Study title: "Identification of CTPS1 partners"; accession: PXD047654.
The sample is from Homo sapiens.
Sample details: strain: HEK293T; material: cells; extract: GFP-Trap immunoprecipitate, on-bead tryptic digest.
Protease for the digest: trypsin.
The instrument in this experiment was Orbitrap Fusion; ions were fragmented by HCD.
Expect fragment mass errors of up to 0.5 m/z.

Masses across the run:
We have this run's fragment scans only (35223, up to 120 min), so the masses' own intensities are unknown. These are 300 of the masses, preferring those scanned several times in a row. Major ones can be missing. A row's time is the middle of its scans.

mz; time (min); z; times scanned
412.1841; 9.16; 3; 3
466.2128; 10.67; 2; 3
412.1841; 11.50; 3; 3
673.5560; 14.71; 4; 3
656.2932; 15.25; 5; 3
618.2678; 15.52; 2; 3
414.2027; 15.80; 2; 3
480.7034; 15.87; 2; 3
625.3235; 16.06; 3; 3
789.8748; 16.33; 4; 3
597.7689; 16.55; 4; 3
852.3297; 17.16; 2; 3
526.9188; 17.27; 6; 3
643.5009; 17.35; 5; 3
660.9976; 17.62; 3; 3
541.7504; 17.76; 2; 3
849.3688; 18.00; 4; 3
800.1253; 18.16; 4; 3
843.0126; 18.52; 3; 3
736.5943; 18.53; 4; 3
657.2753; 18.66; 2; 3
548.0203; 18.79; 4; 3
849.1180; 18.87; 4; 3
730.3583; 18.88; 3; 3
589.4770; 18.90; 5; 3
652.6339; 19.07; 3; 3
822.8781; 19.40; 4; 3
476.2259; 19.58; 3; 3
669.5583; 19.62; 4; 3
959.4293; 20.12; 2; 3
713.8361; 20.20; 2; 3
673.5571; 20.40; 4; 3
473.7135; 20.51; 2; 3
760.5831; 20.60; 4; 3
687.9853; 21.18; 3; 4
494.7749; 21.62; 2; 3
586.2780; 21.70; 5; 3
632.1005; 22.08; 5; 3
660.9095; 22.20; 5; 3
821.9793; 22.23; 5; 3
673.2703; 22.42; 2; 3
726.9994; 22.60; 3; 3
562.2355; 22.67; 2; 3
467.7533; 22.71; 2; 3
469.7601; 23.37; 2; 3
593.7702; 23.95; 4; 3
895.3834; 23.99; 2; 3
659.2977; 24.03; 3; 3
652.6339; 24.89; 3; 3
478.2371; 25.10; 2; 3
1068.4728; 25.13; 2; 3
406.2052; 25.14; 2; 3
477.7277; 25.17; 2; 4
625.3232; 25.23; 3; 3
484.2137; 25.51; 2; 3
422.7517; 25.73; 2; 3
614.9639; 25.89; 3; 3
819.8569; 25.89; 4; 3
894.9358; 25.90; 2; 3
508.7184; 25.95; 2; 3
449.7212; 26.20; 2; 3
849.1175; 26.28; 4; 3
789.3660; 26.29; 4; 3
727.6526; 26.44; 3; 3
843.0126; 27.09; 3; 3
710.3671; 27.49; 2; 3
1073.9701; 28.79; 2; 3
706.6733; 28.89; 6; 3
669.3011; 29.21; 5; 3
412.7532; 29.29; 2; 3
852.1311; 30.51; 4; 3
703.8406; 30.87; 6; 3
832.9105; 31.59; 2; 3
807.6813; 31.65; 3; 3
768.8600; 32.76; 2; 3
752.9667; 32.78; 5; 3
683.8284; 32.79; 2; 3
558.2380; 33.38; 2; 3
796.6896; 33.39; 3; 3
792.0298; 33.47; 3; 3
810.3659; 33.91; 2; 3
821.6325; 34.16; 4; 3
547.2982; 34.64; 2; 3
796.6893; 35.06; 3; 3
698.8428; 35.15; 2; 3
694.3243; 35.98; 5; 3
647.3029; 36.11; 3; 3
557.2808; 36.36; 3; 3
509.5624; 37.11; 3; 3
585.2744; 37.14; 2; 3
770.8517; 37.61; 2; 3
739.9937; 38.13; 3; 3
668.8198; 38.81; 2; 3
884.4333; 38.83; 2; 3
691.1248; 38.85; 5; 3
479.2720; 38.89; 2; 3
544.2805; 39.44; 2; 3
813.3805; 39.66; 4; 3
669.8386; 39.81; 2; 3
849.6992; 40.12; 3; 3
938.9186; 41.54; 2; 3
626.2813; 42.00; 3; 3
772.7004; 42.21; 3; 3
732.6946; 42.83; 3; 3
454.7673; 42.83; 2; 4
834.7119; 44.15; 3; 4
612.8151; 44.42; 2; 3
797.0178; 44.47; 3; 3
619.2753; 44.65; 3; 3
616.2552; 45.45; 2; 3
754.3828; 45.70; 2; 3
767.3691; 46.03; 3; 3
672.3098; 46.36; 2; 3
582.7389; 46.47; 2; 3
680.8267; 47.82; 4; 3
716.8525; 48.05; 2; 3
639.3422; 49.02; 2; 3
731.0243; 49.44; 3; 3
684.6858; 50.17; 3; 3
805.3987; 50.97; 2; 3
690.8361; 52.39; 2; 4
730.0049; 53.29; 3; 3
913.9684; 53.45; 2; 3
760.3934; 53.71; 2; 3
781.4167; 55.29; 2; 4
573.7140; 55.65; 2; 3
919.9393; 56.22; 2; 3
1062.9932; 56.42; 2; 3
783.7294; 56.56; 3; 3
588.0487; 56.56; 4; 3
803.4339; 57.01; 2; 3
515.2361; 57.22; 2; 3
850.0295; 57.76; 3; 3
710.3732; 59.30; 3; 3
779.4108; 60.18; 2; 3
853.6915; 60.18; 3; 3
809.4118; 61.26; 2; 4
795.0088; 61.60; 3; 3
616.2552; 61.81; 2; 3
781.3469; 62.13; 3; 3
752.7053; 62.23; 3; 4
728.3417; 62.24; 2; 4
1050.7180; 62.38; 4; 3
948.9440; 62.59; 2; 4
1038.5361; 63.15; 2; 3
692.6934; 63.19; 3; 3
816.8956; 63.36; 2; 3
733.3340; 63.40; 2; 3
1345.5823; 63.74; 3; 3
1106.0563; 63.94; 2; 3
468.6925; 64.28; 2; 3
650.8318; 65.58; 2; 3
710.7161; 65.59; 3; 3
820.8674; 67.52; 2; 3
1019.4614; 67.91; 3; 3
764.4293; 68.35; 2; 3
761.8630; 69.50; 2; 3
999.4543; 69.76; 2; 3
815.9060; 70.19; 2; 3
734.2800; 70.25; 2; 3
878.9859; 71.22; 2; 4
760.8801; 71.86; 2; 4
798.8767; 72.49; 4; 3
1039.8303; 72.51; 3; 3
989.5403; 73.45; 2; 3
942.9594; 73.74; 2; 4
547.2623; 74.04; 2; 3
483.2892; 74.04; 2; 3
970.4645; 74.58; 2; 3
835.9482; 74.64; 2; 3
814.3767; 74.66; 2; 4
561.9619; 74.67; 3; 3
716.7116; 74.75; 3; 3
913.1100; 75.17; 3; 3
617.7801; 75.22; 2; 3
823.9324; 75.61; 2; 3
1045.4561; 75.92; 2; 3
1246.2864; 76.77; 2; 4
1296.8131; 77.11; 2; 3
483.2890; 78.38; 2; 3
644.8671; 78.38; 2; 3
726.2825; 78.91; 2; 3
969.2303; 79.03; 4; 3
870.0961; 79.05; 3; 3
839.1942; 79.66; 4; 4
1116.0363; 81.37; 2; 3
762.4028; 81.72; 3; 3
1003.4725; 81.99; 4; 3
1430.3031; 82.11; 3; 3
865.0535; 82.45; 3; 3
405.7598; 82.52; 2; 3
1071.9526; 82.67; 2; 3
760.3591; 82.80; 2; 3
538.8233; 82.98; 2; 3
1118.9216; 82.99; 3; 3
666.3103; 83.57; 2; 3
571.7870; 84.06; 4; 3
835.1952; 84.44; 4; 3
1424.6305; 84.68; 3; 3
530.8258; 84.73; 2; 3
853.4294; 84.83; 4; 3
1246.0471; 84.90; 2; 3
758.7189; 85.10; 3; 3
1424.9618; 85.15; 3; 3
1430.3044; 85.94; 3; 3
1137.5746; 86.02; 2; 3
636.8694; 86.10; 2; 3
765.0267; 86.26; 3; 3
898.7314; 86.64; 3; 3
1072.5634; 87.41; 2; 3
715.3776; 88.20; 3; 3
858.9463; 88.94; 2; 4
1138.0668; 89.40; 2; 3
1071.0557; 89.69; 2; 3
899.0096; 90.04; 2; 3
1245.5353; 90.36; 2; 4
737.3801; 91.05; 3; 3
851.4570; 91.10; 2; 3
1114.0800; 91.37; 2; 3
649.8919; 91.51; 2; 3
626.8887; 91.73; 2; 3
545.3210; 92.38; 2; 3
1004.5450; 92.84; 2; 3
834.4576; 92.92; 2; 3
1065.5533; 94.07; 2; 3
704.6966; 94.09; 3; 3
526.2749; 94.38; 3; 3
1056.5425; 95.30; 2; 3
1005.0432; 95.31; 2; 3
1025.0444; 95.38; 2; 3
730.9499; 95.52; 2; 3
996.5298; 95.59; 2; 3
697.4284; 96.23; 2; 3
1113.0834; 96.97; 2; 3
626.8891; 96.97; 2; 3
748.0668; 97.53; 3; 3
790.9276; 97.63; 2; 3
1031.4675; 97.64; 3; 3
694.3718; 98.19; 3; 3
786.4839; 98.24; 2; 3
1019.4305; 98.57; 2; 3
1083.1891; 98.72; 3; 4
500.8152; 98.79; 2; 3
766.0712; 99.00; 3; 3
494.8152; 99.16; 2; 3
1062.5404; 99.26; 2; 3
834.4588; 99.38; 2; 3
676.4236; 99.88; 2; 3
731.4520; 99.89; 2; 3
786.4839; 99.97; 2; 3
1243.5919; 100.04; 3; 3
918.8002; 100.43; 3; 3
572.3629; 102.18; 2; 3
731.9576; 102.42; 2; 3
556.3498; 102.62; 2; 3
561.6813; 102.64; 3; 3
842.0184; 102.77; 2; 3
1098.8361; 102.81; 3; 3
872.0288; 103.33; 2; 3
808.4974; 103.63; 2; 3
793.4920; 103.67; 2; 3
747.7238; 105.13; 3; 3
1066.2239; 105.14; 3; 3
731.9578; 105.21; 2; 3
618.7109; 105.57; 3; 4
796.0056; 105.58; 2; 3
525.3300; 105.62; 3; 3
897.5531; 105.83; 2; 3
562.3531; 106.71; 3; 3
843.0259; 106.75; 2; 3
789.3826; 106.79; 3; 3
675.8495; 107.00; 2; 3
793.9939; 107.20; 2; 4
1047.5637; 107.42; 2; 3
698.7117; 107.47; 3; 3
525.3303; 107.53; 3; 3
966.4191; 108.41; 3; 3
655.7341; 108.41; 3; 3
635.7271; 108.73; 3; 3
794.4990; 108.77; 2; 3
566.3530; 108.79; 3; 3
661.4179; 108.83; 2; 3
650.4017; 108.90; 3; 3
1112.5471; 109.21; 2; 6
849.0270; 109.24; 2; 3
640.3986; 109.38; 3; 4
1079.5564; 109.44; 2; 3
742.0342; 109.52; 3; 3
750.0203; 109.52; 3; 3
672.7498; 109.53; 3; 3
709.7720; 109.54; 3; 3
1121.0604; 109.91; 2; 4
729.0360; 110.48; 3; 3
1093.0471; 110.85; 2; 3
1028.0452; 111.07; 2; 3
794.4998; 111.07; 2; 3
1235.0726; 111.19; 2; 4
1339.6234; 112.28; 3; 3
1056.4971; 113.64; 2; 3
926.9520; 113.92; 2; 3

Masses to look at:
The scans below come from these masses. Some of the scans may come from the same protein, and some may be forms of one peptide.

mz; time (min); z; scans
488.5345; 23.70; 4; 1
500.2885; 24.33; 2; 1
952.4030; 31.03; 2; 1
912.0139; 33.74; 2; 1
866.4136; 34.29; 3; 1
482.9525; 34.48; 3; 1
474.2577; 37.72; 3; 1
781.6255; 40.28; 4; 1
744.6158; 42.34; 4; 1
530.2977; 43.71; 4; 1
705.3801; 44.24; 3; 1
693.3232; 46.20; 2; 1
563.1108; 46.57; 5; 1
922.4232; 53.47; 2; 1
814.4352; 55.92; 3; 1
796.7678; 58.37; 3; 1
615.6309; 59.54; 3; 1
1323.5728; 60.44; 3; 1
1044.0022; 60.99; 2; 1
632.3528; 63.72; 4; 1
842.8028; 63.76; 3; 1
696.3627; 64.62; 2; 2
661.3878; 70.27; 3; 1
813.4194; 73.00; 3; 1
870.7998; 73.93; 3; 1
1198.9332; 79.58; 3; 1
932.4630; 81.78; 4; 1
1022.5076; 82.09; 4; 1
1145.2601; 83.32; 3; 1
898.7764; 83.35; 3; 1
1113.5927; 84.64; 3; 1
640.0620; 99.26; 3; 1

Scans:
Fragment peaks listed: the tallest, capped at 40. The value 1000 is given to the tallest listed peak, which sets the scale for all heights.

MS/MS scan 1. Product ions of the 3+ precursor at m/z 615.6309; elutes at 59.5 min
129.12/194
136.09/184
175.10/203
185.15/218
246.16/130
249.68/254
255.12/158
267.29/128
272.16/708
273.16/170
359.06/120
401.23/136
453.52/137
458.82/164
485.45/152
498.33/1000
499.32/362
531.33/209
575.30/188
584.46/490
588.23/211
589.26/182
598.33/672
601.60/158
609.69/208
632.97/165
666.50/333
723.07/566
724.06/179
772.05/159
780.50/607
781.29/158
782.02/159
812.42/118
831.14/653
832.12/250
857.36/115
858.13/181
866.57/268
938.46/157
Candidate peptides:
- [+42.0106]-AATDLERFSNAEPEPR - 0.99
From: Septin-8 (SEPTIN8, Q92599)
Assigned peaks:
m/z 175.10: y1
m/z 185.15: b2
m/z 249.68: y4²⁺
m/z 255.12: y2-NH3
m/z 272.16: y2
m/z 401.23: y3 or b4
m/z 498.33: y4
m/z 499.32: y4+i
m/z 666.50: y11²⁺
m/z 723.07: y12²⁺ or b13²⁺
m/z 780.50: y13²⁺
m/z 812.42: y7
m/z 831.14: y14²⁺
m/z 866.57: y15²⁺

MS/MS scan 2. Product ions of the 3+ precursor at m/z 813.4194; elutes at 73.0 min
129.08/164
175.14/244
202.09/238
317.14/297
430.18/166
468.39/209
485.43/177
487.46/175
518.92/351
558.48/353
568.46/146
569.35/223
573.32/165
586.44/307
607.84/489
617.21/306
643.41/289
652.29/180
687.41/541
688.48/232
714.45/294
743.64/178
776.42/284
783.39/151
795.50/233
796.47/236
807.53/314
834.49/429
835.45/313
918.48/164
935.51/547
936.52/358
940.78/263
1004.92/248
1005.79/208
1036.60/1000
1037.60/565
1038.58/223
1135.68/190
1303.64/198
Candidate peptides:
- NSDIEKITEDSAVTTFEALKAR - 0.99
From: E3 ubiquitin-protein ligase RNF220 (RNF220, Q5VTB9)
Assigned peaks:
m/z 175.14: y1
m/z 202.09: b2
m/z 317.14: b3
m/z 430.18: b4
m/z 468.39: y8²⁺
m/z 487.46: y4
m/z 518.92: y9²⁺
m/z 558.48: y5
m/z 568.46: y10²⁺
m/z 573.32: b10²⁺
m/z 607.84: b11-H2O²⁺
m/z 617.21: b11²⁺
m/z 643.41: b12-H2O²⁺
m/z 652.29: b12²⁺
m/z 687.41: y6
m/z 688.48: y6+i
m/z 743.64: b14-H2O²⁺
m/z 783.39: b7-NH3
m/z 807.53: precursor-H2O³⁺
m/z 834.49: y7
m/z 918.48: y8-NH3
m/z 935.51: y8
m/z 936.52: y8+i
m/z 940.78: y17²⁺ or b17²⁺
m/z 1004.92: y18²⁺
m/z 1036.60: y9
m/z 1037.60: y9+i
m/z 1135.68: y10
m/z 1303.64: b12

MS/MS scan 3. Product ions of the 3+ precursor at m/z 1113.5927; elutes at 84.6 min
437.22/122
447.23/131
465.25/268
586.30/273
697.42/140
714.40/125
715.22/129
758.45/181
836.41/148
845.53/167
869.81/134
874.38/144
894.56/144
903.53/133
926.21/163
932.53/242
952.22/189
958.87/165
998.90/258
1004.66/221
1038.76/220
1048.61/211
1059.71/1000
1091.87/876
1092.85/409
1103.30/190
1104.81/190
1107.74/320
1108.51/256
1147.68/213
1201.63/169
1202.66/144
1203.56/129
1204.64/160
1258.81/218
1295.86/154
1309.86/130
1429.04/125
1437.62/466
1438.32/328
Candidate peptides: unidentified

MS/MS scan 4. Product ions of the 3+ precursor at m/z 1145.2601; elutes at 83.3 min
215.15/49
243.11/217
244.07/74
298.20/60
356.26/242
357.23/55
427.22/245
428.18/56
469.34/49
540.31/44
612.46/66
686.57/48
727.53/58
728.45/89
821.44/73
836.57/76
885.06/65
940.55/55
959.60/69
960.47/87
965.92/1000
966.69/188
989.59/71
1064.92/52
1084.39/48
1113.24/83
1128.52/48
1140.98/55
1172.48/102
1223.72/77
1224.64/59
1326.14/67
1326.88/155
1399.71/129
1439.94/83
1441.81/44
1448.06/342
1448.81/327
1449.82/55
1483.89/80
Candidate peptides:
- IEILAPPNGSVPGDRITFDAFPGEPDKELNPK - 0.90
From: Aminoacyl tRNA synthase complex-interacting multifunctional protein 1 (AIMP1, Q12904)
Assigned peaks:
m/z 215.15: a2
m/z 243.11: b2
m/z 356.26: b3
m/z 357.23: b3+i
m/z 469.34: b4
m/z 540.31: b5
m/z 612.46: y11²⁺
m/z 728.45: y6
m/z 940.55: y8
m/z 959.60: y17²⁺
m/z 965.92: y27³⁺
m/z 1172.48: y21²⁺
m/z 1223.72: y11
m/z 1224.64: y11+i
m/z 1441.81: y13
m/z 1448.06: y27²⁺

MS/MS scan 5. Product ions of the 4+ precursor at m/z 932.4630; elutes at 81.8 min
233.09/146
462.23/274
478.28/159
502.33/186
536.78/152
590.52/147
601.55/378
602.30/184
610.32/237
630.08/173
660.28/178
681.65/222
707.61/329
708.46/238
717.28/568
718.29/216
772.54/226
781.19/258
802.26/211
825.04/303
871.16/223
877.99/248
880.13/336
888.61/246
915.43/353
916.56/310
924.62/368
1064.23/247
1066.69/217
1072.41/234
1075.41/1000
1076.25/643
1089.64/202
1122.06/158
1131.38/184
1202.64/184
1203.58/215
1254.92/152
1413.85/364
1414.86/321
Candidate peptides:
- QPATVGM[+15.9949]AEGNFSGSQPYLQSFPNLAAGSLLVGHHK - 0.90
From: Ribonucleoprotein PTB-binding 2 (RAVER2, Q9HCJ3)
Assigned peaks:
m/z 478.28: y4
m/z 610.32: b12²⁺
m/z 707.61: y14²⁺
m/z 717.28: y20³⁺
m/z 772.54: b8
m/z 781.19: y15²⁺
m/z 888.61: y17²⁺
m/z 1072.41: b11
m/z 1075.41: y20²⁺
m/z 1089.64: y11
m/z 1202.64: y12 or b12-NH3
m/z 1254.92: y24²⁺
m/z 1413.85: y14
m/z 1414.86: y14+i

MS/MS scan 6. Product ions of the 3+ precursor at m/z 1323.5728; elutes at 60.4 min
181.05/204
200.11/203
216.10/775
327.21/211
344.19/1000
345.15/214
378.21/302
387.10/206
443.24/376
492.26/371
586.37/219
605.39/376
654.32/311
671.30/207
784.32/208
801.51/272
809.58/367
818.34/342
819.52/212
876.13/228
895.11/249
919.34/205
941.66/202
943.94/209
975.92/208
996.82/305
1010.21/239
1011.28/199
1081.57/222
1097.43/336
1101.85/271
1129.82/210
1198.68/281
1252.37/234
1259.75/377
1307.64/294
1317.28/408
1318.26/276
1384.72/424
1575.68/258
Candidate peptides:
- SQQVNNFTSNDVDMETDHYSNGVGETSSNGFLNGSSK at M+2 - 0.75
- SQQVNNFTSNDVDMETDHYSN[+0.9840]GVGETSSNGFLNGSSK at M+1 - 0.10
Either deamidation, or the instrument picked a heavier isotope.
From: Ran-binding protein 9 (RANBP9, Q96S59)
Assigned peaks under the best match:
m/z 216.10: b2
m/z 327.21: b3-NH3 or b6-H2O²⁺
m/z 344.19: b3
m/z 378.21: y4
m/z 443.24: b4
m/z 492.26: y5
m/z 605.39: y6
m/z 654.32: b6-NH3
m/z 671.30: b6
m/z 809.58: y8
m/z 818.34: b7
m/z 819.52: b7+i
m/z 919.34: b8
m/z 943.94: y19-H2O²⁺ or y27-H2O³⁺
m/z 1097.43: y11
m/z 1129.82: y22²⁺
m/z 1198.68: y12
m/z 1259.75: y24²⁺
m/z 1384.72: y14

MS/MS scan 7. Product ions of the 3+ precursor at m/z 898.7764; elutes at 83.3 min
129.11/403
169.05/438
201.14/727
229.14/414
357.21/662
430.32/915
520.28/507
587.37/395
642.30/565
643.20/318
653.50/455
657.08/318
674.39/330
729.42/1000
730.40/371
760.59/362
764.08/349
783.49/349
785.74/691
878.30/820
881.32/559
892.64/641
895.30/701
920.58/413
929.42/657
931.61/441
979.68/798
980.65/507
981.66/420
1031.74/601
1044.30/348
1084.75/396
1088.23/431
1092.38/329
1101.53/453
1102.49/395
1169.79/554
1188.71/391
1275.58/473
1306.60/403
Candidate peptides:
- DLQYITVSKEELSSGDSLSPDPWK - 0.99
From: Afadin (AFDN, P55196)
Assigned peaks:
m/z 129.11: y1-H2O
m/z 201.14: a2
m/z 229.14: b2
m/z 357.21: b3
m/z 430.32: y3
m/z 520.28: b4
m/z 642.30: y5
m/z 729.42: y6
m/z 730.40: y6+i
m/z 920.58: b8
m/z 929.42: y8
m/z 931.61: y17²⁺
m/z 1031.74: y19²⁺
m/z 1088.23: y20²⁺
m/z 1101.53: y10
m/z 1102.49: y10+i
m/z 1169.79: y21²⁺
m/z 1188.71: y11
m/z 1275.58: y12
m/z 1306.60: b11

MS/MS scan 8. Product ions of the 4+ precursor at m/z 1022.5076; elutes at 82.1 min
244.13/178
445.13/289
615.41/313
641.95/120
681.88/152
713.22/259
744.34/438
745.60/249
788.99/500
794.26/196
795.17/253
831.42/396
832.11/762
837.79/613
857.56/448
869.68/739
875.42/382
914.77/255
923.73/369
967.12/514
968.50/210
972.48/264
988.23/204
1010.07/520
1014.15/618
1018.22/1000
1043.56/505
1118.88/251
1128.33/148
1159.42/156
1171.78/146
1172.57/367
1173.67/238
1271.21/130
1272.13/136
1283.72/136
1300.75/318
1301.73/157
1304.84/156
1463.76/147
Candidate peptides:
- QM[+15.9949]EGIYADIPVRRPESSAHVQELYQEWLEGINSPK at M+1 - 0.90
From: Nuclear prelamin A recognition factor (NARF, Q9UHQ1)
Assigned peaks:
m/z 244.13: y2
m/z 445.13: y4 or b4-NH3
m/z 615.41: y6
m/z 744.34: y7
m/z 788.99: y13²⁺
m/z 837.79: b22³⁺
m/z 857.56: y8
m/z 875.42: b23³⁺
m/z 967.12: y16²⁺
m/z 972.48: b25³⁺
m/z 1043.56: y9
m/z 1172.57: y10
m/z 1173.67: y10+i
m/z 1271.21: y22²⁺ or y33³⁺
m/z 1283.72: y11-NH3
m/z 1300.75: y11
m/z 1301.73: y11+i
m/z 1463.76: y12

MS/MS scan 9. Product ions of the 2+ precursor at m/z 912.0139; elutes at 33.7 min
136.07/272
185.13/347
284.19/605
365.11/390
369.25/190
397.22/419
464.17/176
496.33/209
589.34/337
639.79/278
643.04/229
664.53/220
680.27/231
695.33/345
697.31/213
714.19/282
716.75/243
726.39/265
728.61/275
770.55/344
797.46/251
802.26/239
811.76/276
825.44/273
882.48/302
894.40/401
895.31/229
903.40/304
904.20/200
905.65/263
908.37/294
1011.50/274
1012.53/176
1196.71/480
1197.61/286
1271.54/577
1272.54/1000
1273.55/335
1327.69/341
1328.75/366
Candidate peptides:
- ALVIVMGKEGVHGGTLNK - 0.99
From: Isoform IIb of Profilin-2 (PFN2, P35080-2)
Assigned peaks:
m/z 185.13: b2
m/z 284.19: b3
m/z 369.25: a4
m/z 397.22: b4
m/z 496.33: b5
m/z 589.34: y6
m/z 664.53: y13²⁺
m/z 714.19: y14²⁺
m/z 726.39: y7
m/z 770.55: y15²⁺
m/z 825.44: y8
m/z 882.48: y9
m/z 903.40: precursor-H2O²⁺
m/z 1011.50: y10
m/z 1012.53: y10+i
m/z 1196.71: y12
m/z 1197.61: y12+i
m/z 1327.69: y13

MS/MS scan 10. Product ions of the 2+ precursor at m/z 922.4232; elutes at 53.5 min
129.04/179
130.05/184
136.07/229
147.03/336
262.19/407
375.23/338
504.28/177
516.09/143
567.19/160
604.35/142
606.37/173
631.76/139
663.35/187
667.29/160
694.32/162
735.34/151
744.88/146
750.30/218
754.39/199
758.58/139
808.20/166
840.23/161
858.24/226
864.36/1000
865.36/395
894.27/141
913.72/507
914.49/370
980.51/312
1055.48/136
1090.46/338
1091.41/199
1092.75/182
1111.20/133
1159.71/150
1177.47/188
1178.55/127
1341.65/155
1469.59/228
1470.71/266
Candidate peptides:
- [+42.0106]-STRESFNPESYELDK - 0.99
From: Selenide, water dikinase 1 (SEPHS1, P49903)
Assigned peaks:
m/z 129.04: y1-H2O
m/z 130.05: b1
m/z 136.07: immonium Y
m/z 147.03: y1
m/z 262.19: y2
m/z 375.23: y3
m/z 504.28: y4
m/z 516.09: b4
m/z 667.29: y5
m/z 735.34: b12²⁺
m/z 750.30: b6
m/z 754.39: y6
m/z 858.24: y14²⁺
m/z 864.36: b7
m/z 865.36: b7+i
m/z 913.72: precursor-H2O²⁺
m/z 980.51: y8
m/z 1090.46: b9
m/z 1091.41: b9+i
m/z 1177.47: b10
m/z 1178.55: b10+i
m/z 1469.59: b12

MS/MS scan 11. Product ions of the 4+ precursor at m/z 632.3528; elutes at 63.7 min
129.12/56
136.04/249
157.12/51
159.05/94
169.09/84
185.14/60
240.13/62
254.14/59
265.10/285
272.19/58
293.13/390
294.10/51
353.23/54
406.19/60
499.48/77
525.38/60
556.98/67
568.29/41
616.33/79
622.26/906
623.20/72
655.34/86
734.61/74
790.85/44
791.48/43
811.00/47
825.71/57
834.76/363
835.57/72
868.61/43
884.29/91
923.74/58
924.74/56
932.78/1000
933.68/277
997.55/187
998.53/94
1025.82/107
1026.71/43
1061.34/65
Candidate peptides:
- YEIASVPVSLQTLKPVTDRANPK - 0.90
From: WD repeat-containing protein WRAP73 (WRAP73, Q9P2S5)
Assigned peaks:
m/z 129.12: y1-H2O
m/z 136.04: immonium Y
m/z 265.10: a2
m/z 293.13: b2
m/z 406.19: b3
m/z 499.48: y9²⁺
m/z 568.29: y5-NH3
m/z 622.26: y17³⁺
m/z 655.34: y18³⁺
m/z 734.61: y13²⁺
m/z 790.85: y14²⁺
m/z 834.76: y15²⁺
m/z 884.29: y16²⁺
m/z 932.78: y17²⁺
m/z 997.55: y9
m/z 998.53: y9+i
m/z 1025.82: y19²⁺
m/z 1061.34: y20²⁺

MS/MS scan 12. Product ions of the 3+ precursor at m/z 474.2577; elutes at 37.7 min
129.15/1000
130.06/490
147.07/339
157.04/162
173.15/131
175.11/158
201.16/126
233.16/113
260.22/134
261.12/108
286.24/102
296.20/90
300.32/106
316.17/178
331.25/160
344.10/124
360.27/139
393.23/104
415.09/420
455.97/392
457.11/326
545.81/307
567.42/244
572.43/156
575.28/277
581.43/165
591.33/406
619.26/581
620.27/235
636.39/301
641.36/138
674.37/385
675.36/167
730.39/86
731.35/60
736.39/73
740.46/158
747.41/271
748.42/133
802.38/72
Candidate peptides:
- REWFKVEDAIK - 0.99
From: Diphosphoinositol polyphosphate phosphohydrolase 3-beta (NUDT11, Q96G61) (or a close relative)
Assigned peaks:
m/z 129.15: a1
m/z 147.07: y1
m/z 260.22: y2
m/z 286.24: b2
m/z 331.25: y3
m/z 545.81: b8²⁺
m/z 572.43: b9-H2O²⁺
m/z 575.28: y5
m/z 581.43: b9²⁺
m/z 591.33: a4
m/z 619.26: b4
m/z 620.27: b4+i
m/z 674.37: y6
m/z 675.36: y6+i
m/z 730.39: b5-NH3
m/z 747.41: b5
m/z 748.42: b5+i
m/z 802.38: y7

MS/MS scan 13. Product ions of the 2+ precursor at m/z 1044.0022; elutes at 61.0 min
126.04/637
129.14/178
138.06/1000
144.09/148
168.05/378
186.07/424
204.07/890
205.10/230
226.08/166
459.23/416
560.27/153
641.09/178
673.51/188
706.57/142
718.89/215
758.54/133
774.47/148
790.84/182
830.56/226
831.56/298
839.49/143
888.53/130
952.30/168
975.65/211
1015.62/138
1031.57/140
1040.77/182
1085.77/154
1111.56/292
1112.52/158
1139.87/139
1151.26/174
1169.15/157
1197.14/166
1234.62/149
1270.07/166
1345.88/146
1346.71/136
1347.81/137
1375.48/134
Candidate peptides:
- SELFYTLNGSSVDSQPQSK - 0.90
From: Ubiquitin carboxyl-terminal hydrolase CYLD (CYLD, Q9NQC7)
Assigned peaks:
m/z 129.14: y1-H2O
m/z 459.23: y4
m/z 560.27: y11²⁺
m/z 888.53: y8
m/z 975.65: y9

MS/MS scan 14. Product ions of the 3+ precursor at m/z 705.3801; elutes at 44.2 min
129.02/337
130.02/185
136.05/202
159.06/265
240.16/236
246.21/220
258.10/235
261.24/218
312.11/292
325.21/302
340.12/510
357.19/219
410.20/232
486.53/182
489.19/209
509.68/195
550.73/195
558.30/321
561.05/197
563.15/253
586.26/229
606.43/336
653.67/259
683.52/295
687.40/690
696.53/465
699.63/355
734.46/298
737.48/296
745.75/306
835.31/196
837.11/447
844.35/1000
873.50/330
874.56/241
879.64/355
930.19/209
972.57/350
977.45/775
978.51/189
Candidate peptides:
- QEVAPVQYNIVEQNKLNK - 0.90
From: Roundabout homolog 1 (ROBO1, Q9Y6N7)
Assigned peaks:
m/z 129.02: y1-H2O
m/z 136.05: immonium Y
m/z 240.16: b2-H2O
m/z 258.10: b2
m/z 261.24: y2
m/z 340.12: b3-NH3
m/z 357.19: b3
m/z 410.20: b4-H2O
m/z 563.15: y14³⁺ or b10-H2O²⁺
m/z 606.43: b6-H2O
m/z 699.63: precursor-H2O³⁺
m/z 734.46: b7-H2O
m/z 745.75: y12²⁺
m/z 844.35: y14²⁺
m/z 873.50: y7
m/z 879.64: y15²⁺
m/z 972.57: y8

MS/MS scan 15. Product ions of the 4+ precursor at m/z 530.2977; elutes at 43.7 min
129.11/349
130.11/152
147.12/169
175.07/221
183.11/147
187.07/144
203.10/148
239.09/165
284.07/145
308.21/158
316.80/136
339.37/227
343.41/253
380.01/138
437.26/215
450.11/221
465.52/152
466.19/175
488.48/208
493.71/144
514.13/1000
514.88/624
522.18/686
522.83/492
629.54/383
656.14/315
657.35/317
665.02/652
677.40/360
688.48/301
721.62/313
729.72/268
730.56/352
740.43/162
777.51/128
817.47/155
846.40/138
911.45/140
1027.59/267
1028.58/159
Candidate peptides:
- IQHAVQLATEPLEKAVQSR - 0.99
From: Cysteine--tRNA ligase, cytoplasmic (CARS1, P49589)
Assigned peaks:
m/z 175.07: y1
m/z 339.37: b6²⁺
m/z 343.41: y9³⁺
m/z 450.11: b4
m/z 514.13: y9²⁺
m/z 629.54: y11²⁺
m/z 665.02: y12²⁺
m/z 677.40: b6
m/z 688.48: y6
m/z 721.62: y13²⁺
m/z 817.47: y7
m/z 1027.59: y9
m/z 1028.58: y9+i

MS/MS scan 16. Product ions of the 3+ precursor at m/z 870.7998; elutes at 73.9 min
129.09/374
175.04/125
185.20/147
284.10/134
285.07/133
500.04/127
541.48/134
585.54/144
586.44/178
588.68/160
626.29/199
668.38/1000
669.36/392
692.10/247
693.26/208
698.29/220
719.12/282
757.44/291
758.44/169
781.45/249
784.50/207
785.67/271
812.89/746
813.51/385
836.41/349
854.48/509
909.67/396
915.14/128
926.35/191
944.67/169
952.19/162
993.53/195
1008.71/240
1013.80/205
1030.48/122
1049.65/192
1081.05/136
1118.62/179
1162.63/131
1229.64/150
Candidate peptides:
- VIYHLDEEETPYLVKIPVPAER - 0.90
From: Segment polarity protein dishevelled homolog DVL-2 (DVL2, O14641)
Assigned peaks:
m/z 175.04: y1
m/z 185.20: a2
m/z 626.29: b5
m/z 668.38: y6
m/z 669.36: y6+i
m/z 781.45: y7
m/z 812.89: b21³⁺
m/z 909.67: y8
m/z 1008.71: y9
m/z 1049.65: y18²⁺
m/z 1229.64: b10

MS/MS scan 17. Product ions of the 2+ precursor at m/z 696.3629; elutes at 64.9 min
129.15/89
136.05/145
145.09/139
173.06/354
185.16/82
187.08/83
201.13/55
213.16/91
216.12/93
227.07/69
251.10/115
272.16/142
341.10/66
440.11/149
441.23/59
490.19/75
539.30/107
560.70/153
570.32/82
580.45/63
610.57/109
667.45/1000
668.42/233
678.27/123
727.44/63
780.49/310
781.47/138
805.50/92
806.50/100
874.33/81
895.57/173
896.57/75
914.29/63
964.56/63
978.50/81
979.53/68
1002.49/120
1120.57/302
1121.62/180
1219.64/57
Candidate peptides: no reliable match

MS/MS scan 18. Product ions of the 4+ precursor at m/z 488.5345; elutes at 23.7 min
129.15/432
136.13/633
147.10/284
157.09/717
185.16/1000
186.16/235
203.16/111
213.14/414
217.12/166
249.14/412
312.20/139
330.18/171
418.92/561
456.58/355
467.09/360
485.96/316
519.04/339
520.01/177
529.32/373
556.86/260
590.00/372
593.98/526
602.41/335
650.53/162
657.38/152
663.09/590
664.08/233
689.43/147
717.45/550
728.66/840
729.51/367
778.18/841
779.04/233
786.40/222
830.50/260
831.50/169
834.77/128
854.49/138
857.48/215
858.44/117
Compared with scan 9, the neutral mass is about 128.10 Da heavier. The peaks in common include scan 9's b2. Moved by the same mass, divided by the ion's charge: that scan's y6 to 717.45 (y7 here), y7 to 854.49 (y8 here), y13²⁺ to 728.66 (y14²⁺ here), y14²⁺ to 778.18 (y15²⁺ here), y15²⁺ to 834.77 (y16²⁺ here).
Candidate peptides:
- ALVIVMGKEGVHGGTLNKK - 0.90
From: Isoform IIb of Profilin-2 (PFN2, P35080-2)
Assigned peaks:
m/z 129.15: y1-H2O
m/z 147.10: y1
m/z 157.09: a2
m/z 185.16: b2
m/z 485.96: y14³⁺
m/z 519.04: y15³⁺
m/z 556.86: y16³⁺
m/z 590.00: y17³⁺
m/z 602.41: b18³⁺
m/z 663.09: y13²⁺
m/z 717.45: y7
m/z 728.66: y14²⁺
m/z 778.18: y15²⁺
m/z 834.77: y16²⁺
m/z 854.49: y8

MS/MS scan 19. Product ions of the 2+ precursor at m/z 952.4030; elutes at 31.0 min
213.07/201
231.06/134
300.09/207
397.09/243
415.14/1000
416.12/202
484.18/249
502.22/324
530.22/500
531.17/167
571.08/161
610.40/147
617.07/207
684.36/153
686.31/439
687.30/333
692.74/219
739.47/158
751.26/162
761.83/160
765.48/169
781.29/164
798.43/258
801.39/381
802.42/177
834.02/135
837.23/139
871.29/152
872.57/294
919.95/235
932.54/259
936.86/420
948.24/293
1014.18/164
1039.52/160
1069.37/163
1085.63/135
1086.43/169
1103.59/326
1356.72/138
Candidate peptides:
- LGGSPTNGNSM[+15.9949]APSSPDSDP - 0.90
From: Diphosphoinositol polyphosphate phosphohydrolase 3-beta (NUDT11, Q96G61) (or a close relative)
Assigned peaks:
m/z 213.07: y2-H2O
m/z 231.06: y2
m/z 300.09: y3-H2O
m/z 415.14: y4-H2O
m/z 416.12: y4-H2O+i
m/z 530.22: y5
m/z 531.17: y5+i
m/z 610.40: b7-NH3
m/z 617.07: y6
m/z 684.36: b8
m/z 686.31: y7-H2O
m/z 781.29: b9-NH3
m/z 798.43: b9
m/z 801.39: y8
m/z 802.42: y8+i
m/z 872.57: y9
m/z 1085.63: b12-H2O
m/z 1086.43: b12-NH3
m/z 1103.59: b12
m/z 1356.72: b15-H2O

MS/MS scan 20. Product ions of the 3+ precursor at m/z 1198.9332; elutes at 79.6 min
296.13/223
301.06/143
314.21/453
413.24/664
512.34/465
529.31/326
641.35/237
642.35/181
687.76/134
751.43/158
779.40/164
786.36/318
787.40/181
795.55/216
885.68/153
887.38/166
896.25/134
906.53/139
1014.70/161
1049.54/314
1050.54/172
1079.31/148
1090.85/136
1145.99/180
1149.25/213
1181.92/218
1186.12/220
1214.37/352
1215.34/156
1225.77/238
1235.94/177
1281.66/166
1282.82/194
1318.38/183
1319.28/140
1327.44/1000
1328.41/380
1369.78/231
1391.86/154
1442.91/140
Candidate peptides:
- [+42.0106]-ATVVVEATEPEPSGSIANPAASTSPSLSHRFLDSK - 0.40
From: Microtubule-associated protein 1B (MAP1B, P46821), if the peptide is right
Assigned peaks:
m/z 296.13: b3-H2O
m/z 314.21: b3
m/z 413.24: b4
m/z 512.34: b5
m/z 641.35: b6
m/z 795.55: b8-H2O
m/z 1145.99: b24-H2O²⁺
m/z 1214.37: y24²⁺
m/z 1318.38: y26-H2O²⁺
m/z 1327.44: y26²⁺
m/z 1391.86: y27²⁺

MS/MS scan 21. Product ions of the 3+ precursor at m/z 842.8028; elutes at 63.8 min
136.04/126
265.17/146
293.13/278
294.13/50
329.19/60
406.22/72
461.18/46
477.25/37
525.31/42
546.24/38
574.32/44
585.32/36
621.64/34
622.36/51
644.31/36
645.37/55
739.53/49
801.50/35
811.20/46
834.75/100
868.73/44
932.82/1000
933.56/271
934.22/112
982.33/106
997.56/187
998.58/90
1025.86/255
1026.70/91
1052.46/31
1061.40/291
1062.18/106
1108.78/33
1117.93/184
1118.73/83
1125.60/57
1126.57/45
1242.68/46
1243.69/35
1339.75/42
The same neutral mass as scan 11, in a different charge state and at about the same time. Shared peaks include scan 11's b2, b3, y9, y15²⁺, y17²⁺, y17³⁺, y19²⁺ and y20²⁺.
Candidate peptides:
- YEIASVPVSLQTLKPVTDRANPK - 0.99
From: WD repeat-containing protein WRAP73 (WRAP73, Q9P2S5)
Assigned peaks:
m/z 136.04: immonium Y
m/z 265.17: a2
m/z 293.13: b2
m/z 406.22: b3
m/z 477.25: b4
m/z 546.24: b5-H2O
m/z 585.32: y5
m/z 622.36: y17³⁺
m/z 801.50: y7
m/z 834.75: y15²⁺
m/z 932.82: y17²⁺
m/z 982.33: y18²⁺
m/z 997.56: y9
m/z 998.58: y9+i
m/z 1025.86: y19²⁺
m/z 1061.40: y20²⁺
m/z 1117.93: y21²⁺
m/z 1125.60: y10
m/z 1126.57: y10+i
m/z 1339.75: y12

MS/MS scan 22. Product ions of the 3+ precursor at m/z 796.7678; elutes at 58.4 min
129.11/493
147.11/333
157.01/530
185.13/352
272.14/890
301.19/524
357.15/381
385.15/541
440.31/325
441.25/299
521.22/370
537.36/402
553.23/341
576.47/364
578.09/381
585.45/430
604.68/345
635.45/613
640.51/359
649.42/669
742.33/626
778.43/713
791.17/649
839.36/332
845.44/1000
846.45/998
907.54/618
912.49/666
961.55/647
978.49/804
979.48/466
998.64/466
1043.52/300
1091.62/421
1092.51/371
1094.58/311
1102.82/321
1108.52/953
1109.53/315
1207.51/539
Candidate peptides:
- ALSQNRELKEQLAELQSGFVK - 0.99
From: Golgin subfamily A member 2 (GOLGA2, Q08379)
Assigned peaks:
m/z 129.11: y1-H2O
m/z 147.11: y1
m/z 185.13: b2
m/z 272.14: b3
m/z 537.36: y5
m/z 585.45: b10²⁺
m/z 649.42: b11²⁺
m/z 778.43: y7
m/z 907.54: y8
m/z 912.49: b8
m/z 978.49: y9
m/z 979.48: y9+i
m/z 998.64: b18²⁺
m/z 1091.62: y10
m/z 1102.82: y19²⁺

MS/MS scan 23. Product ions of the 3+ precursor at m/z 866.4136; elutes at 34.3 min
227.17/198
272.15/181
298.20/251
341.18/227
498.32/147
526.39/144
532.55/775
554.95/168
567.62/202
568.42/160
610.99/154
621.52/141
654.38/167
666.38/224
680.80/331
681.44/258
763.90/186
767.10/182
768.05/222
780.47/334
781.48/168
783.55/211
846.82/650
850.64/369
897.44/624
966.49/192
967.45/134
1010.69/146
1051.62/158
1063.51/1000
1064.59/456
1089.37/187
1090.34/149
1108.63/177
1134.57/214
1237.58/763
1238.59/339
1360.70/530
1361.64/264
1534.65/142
Candidate peptides: unidentified

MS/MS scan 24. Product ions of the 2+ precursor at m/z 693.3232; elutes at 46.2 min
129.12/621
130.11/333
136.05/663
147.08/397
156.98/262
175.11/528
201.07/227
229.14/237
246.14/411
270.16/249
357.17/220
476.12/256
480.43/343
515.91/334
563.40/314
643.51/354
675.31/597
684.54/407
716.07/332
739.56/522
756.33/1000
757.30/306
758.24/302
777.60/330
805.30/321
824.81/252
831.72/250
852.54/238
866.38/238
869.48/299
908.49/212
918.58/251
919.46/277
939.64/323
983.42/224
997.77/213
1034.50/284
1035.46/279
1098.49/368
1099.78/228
Candidate peptides:
- SSLDNIEM[+15.9949]AYAR - 0.95
From: Nuclear pore complex protein Nup93 (NUP93, Q8N1F7)
Assigned peaks:
m/z 136.05: immonium Y
m/z 147.08: a2
m/z 156.98: b2-H2O
m/z 175.11: y1 or b2
m/z 229.14: y2-NH3
m/z 246.14: y2
m/z 270.16: b3-H2O
m/z 480.43: y4
m/z 684.54: precursor-H2O²⁺
m/z 756.33: y6
m/z 757.30: y6+i
m/z 869.48: y7
m/z 983.42: y8
m/z 1098.49: y9

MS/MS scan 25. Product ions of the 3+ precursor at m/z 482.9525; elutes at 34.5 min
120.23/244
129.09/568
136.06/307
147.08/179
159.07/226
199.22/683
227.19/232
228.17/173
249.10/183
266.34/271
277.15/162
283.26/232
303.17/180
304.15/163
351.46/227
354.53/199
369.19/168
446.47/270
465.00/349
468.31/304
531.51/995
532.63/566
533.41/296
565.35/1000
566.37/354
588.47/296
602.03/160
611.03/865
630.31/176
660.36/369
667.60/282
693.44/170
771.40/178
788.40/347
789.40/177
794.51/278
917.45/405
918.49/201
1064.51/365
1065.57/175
Candidate peptides:
- GTLNPGLTKPPVPR - 0.99
From: Mastermind-like protein 1 (MAML1, Q92585)
Assigned peaks:
m/z 159.07: b2
m/z 283.26: y5²⁺
m/z 369.19: b4-NH3 or b8-H2O²⁺
m/z 468.31: y4
m/z 531.51: y10²⁺
m/z 565.35: y5
m/z 566.37: y5+i
m/z 588.47: y11²⁺ or b12²⁺
m/z 693.44: y6
m/z 794.51: y7

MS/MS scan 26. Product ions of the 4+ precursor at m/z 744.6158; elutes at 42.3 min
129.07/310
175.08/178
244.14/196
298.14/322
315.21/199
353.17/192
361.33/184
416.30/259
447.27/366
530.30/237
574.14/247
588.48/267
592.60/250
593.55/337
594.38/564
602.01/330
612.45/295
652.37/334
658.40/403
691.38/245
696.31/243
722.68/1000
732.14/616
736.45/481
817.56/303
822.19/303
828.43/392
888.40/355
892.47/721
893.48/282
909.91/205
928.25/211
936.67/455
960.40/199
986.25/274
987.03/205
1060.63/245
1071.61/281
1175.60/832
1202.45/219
Candidate peptides:
- ENPRNFSDNQLQEGKNVIGLQM[+15.9949]GTNR - 0.90
From: Transgelin-2 (TAGLN2, P37802)
Assigned peaks:
m/z 175.08: y1
m/z 244.14: b2
m/z 447.27: y4
m/z 594.38: y5
m/z 602.01: b10²⁺
m/z 658.40: b11²⁺
m/z 722.68: b12²⁺ or y6
m/z 828.43: b7-NH3
m/z 892.47: y8
m/z 893.48: y8+i
m/z 936.67: b16²⁺
m/z 960.40: b8
m/z 986.25: b17²⁺
m/z 1202.45: b10

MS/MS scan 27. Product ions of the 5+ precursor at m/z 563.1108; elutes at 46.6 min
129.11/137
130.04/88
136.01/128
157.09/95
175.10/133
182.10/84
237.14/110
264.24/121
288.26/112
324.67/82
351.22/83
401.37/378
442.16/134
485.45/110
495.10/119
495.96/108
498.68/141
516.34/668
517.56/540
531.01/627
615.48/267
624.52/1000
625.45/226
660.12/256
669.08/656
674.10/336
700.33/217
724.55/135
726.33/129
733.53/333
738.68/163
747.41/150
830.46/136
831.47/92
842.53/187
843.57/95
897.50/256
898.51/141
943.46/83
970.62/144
Candidate peptides:
- GDRILEVNHVNVEGATHKQVVDLIR - 0.99
From: Sorting nexin-27 (SNX27, Q96L92)
Assigned peaks:
m/z 157.09: y1-H2O
m/z 175.10: y1
m/z 288.26: y2
m/z 401.37: y3
m/z 442.16: b4
m/z 516.34: y4
m/z 615.48: y5
m/z 624.52: b11²⁺
m/z 669.08: y12²⁺
m/z 674.10: b12²⁺
m/z 700.33: b19³⁺
m/z 724.55: y13-H2O²⁺
m/z 733.53: y13²⁺
m/z 738.68: b13²⁺
m/z 842.53: y7
m/z 843.57: y7+i
m/z 897.50: b8
m/z 898.51: b8+i
m/z 970.62: y8

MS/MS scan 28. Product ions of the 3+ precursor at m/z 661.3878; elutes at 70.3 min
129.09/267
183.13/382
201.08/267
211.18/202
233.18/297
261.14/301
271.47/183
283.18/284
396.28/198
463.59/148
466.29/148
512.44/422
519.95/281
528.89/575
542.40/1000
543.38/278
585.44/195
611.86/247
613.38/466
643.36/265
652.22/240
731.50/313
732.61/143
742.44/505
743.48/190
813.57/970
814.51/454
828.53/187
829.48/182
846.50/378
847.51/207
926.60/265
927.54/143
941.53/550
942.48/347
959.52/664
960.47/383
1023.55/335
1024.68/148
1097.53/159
Candidate peptides:
- LFLFHTSLPIAEAPGKLK - 0.99
From: Protein transport protein Sec24C (SEC24C, P53992)
Assigned peaks:
m/z 129.09: y1-H2O
m/z 233.18: a2
m/z 261.14: b2
m/z 463.59: y9²⁺
m/z 512.44: y10²⁺
m/z 519.95: b9-H2O²⁺
m/z 528.89: b9²⁺
m/z 542.40: y5
m/z 543.38: y5+i
m/z 585.44: b10²⁺
m/z 611.86: b11-H2O²⁺
m/z 613.38: y6
m/z 731.50: y14²⁺
m/z 742.44: y7
m/z 743.48: y7+i
m/z 813.57: y8
m/z 814.51: y8+i
m/z 828.53: b7-H2O
m/z 846.50: b7
m/z 847.51: b7+i
m/z 926.60: y9
m/z 927.54: y9+i
m/z 941.53: b8-H2O
m/z 942.48: b8-H2O+i
m/z 959.52: b8
m/z 960.47: b8+i
m/z 1023.55: y10
m/z 1024.68: y10+i

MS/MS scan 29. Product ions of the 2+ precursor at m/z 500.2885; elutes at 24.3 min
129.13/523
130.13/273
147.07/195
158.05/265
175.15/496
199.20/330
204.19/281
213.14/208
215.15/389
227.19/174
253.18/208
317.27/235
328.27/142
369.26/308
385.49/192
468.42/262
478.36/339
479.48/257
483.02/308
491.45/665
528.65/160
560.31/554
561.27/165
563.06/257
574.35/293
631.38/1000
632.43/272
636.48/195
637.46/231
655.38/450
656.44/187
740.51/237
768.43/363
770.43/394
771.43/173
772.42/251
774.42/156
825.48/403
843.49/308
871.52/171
Candidate peptides:
- [+42.0106]-GLRAGGTLGR - 0.99
From: Sulfiredoxin-1 (SRXN1, Q9BYN0)
Assigned peaks:
m/z 158.05: y1-NH3
m/z 175.15: y1
m/z 213.14: b2
m/z 215.15: y2-NH3
m/z 328.27: y3-NH3 or b7²⁺
m/z 369.26: b3
m/z 491.45: precursor-H2O²⁺
m/z 560.31: y6
m/z 561.27: y6+i
m/z 631.38: y7
m/z 632.43: y7+i
m/z 655.38: b7
m/z 656.44: b7+i
m/z 740.51: a8
m/z 768.43: b8
m/z 825.48: b9

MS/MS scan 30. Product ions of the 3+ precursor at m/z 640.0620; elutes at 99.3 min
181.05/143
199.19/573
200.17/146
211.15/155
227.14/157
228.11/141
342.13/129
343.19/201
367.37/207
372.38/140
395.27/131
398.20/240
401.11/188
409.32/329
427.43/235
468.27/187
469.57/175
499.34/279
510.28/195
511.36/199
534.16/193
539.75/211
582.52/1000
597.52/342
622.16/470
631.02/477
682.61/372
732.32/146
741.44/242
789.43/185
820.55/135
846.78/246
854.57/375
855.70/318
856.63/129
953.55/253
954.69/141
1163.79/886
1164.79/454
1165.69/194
Candidate peptides:
- ILDNVSLPLVLELPVKR - 0.99
From: Ubiquitin carboxyl-terminal hydrolase 38 (USP38, Q8NB14)
Assigned peaks:
m/z 199.19: a2
m/z 227.14: b2
m/z 342.13: b3
m/z 468.27: y8-H2O²⁺
m/z 499.34: y4
m/z 534.16: y9²⁺
m/z 582.52: y10²⁺
m/z 682.61: y12²⁺
m/z 732.32: y13²⁺
m/z 741.44: y6
m/z 789.43: y14²⁺
m/z 846.78: y15²⁺
m/z 854.57: y7
m/z 953.55: y8
m/z 954.69: y8+i
m/z 1163.79: y10
m/z 1164.79: y10+i

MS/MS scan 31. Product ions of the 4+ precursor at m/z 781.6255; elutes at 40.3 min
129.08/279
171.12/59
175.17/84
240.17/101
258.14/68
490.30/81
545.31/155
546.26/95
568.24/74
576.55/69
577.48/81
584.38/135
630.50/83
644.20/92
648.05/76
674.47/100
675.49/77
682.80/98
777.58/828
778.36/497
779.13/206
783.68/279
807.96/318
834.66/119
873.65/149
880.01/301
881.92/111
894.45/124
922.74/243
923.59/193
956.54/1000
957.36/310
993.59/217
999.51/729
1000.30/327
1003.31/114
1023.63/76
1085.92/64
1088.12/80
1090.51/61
Candidate peptides:
- VYSEDGACRSVEVAAGATARHVCEM[+15.9949]LVQR - 0.85
From: Growth factor receptor-bound protein 7 (GRB7, Q14451)
Assigned peaks:
m/z 175.17: y1
m/z 240.17: b4²⁺
m/z 258.14: y4²⁺
m/z 584.38: b11²⁺
m/z 644.20: y10²⁺ or y5-H2O
m/z 894.45: y7
m/z 993.59: y8

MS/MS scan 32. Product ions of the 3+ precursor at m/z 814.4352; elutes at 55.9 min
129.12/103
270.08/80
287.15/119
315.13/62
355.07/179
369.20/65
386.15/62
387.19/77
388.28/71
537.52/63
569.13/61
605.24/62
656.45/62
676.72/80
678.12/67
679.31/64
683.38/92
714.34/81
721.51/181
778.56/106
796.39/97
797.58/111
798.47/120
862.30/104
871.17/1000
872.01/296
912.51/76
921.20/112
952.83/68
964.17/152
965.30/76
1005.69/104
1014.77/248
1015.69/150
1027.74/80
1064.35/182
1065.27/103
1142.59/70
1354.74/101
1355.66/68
Candidate peptides:
- GTGVVTSVPSDSPDDIAALRDLKK - 0.99
From: Leucine--tRNA ligase, cytoplasmic (LARS1, Q9P2J5)
Assigned peaks:
m/z 129.12: y1-H2O
m/z 287.15: a4
m/z 315.13: b4
m/z 676.72: y19³⁺
m/z 678.12: y12²⁺
m/z 683.38: b8-H2O
m/z 721.51: y13²⁺
m/z 798.47: b9
m/z 862.30: y16-H2O²⁺ or y16-NH3²⁺
m/z 871.17: y16²⁺
m/z 964.17: y18²⁺
m/z 1005.69: y19-H2O²⁺
m/z 1014.77: y19²⁺
m/z 1027.74: y9 or b21²⁺
m/z 1064.35: y20²⁺
m/z 1354.74: y12
m/z 1355.66: y12+i

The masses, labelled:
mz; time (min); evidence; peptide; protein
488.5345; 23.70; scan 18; ALVIVMGKEGVHGGTLNKK; PFN2
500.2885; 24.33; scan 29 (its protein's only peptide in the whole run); [+42.0106]-GLRAGGTLGR; SRXN1 (rests on one peptide)
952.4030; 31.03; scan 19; LGGSPTNGNSM[+15.9949]APSSPDSDP; NUDT11 (or a close relative)
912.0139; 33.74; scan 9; ALVIVMGKEGVHGGTLNK; PFN2
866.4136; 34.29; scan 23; unknown; -
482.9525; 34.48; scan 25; GTLNPGLTKPPVPR; MAML1
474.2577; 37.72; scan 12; REWFKVEDAIK; NUDT11 (or a close relative)
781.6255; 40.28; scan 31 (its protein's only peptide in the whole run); VYSEDGACRSVEVAAGATARHVCEM[+15.9949]LVQR; GRB7 (rests on one peptide)
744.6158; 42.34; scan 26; ENPRNFSDNQLQEGKNVIGLQM[+15.9949]GTNR; TAGLN2
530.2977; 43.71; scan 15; IQHAVQLATEPLEKAVQSR; CARS1
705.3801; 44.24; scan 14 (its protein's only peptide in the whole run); QEVAPVQYNIVEQNKLNK; ROBO1 (rests on one peptide)
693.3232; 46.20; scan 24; SSLDNIEM[+15.9949]AYAR; NUP93
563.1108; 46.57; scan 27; GDRILEVNHVNVEGATHKQVVDLIR; SNX27
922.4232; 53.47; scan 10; [+42.0106]-STRESFNPESYELDK; SEPHS1
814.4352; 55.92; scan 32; GTGVVTSVPSDSPDDIAALRDLKK; LARS1
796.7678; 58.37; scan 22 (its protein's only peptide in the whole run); ALSQNRELKEQLAELQSGFVK; GOLGA2 (rests on one peptide)
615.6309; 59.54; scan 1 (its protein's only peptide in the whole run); [+42.0106]-AATDLERFSNAEPEPR; SEPTIN8 (rests on one peptide)
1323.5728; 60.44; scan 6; SQQVNNFTSNDVDMETDHYSNGVGETSSNGFLNGSSK at M+2 (uncertain); RANBP9
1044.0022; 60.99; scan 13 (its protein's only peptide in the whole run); SELFYTLNGSSVDSQPQSK; CYLD (rests on one peptide)
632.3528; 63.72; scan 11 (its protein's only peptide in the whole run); YEIASVPVSLQTLKPVTDRANPK; WRAP73 (rests on one peptide)
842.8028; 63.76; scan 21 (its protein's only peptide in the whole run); YEIASVPVSLQTLKPVTDRANPK; WRAP73 (rests on one peptide)
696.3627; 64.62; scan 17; unknown; -
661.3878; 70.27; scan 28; LFLFHTSLPIAEAPGKLK; SEC24C
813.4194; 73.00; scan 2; NSDIEKITEDSAVTTFEALKAR; RNF220
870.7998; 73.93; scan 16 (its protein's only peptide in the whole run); VIYHLDEEETPYLVKIPVPAER; DVL2 (rests on one peptide)
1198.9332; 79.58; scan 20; [+42.0106]-ATVVVEATEPEPSGSIANPAASTSPSLSHRFLDSK (only a guess); MAP1B, if the peptide is right
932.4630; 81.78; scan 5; QPATVGM[+15.9949]AEGNFSGSQPYLQSFPNLAAGSLLVGHHK; RAVER2
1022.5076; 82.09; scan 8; QM[+15.9949]EGIYADIPVRRPESSAHVQELYQEWLEGINSPK at M+1; NARF
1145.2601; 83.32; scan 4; IEILAPPNGSVPGDRITFDAFPGEPDKELNPK; AIMP1
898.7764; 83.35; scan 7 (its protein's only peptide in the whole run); DLQYITVSKEELSSGDSLSPDPWK; AFDN (rests on one peptide)
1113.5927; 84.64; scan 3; unknown; -
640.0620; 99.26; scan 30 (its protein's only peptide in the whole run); ILDNVSLPLVLELPVKR; USP38 (rests on one peptide)

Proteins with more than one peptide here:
- Scans 9 and 18: 2 peptides of Isoform IIb of Profilin-2 (PFN2, P35080-2). These scans cover residues 109-127 of its 140 residues.
- Scans 12 and 19: 2 peptides of Diphosphoinositol polyphosphate phosphohydrolase 3-beta (NUDT11, Q96G61). These scans cover residues 117-127 and 145-164 of its 164 residues. Each could also come from a close relative.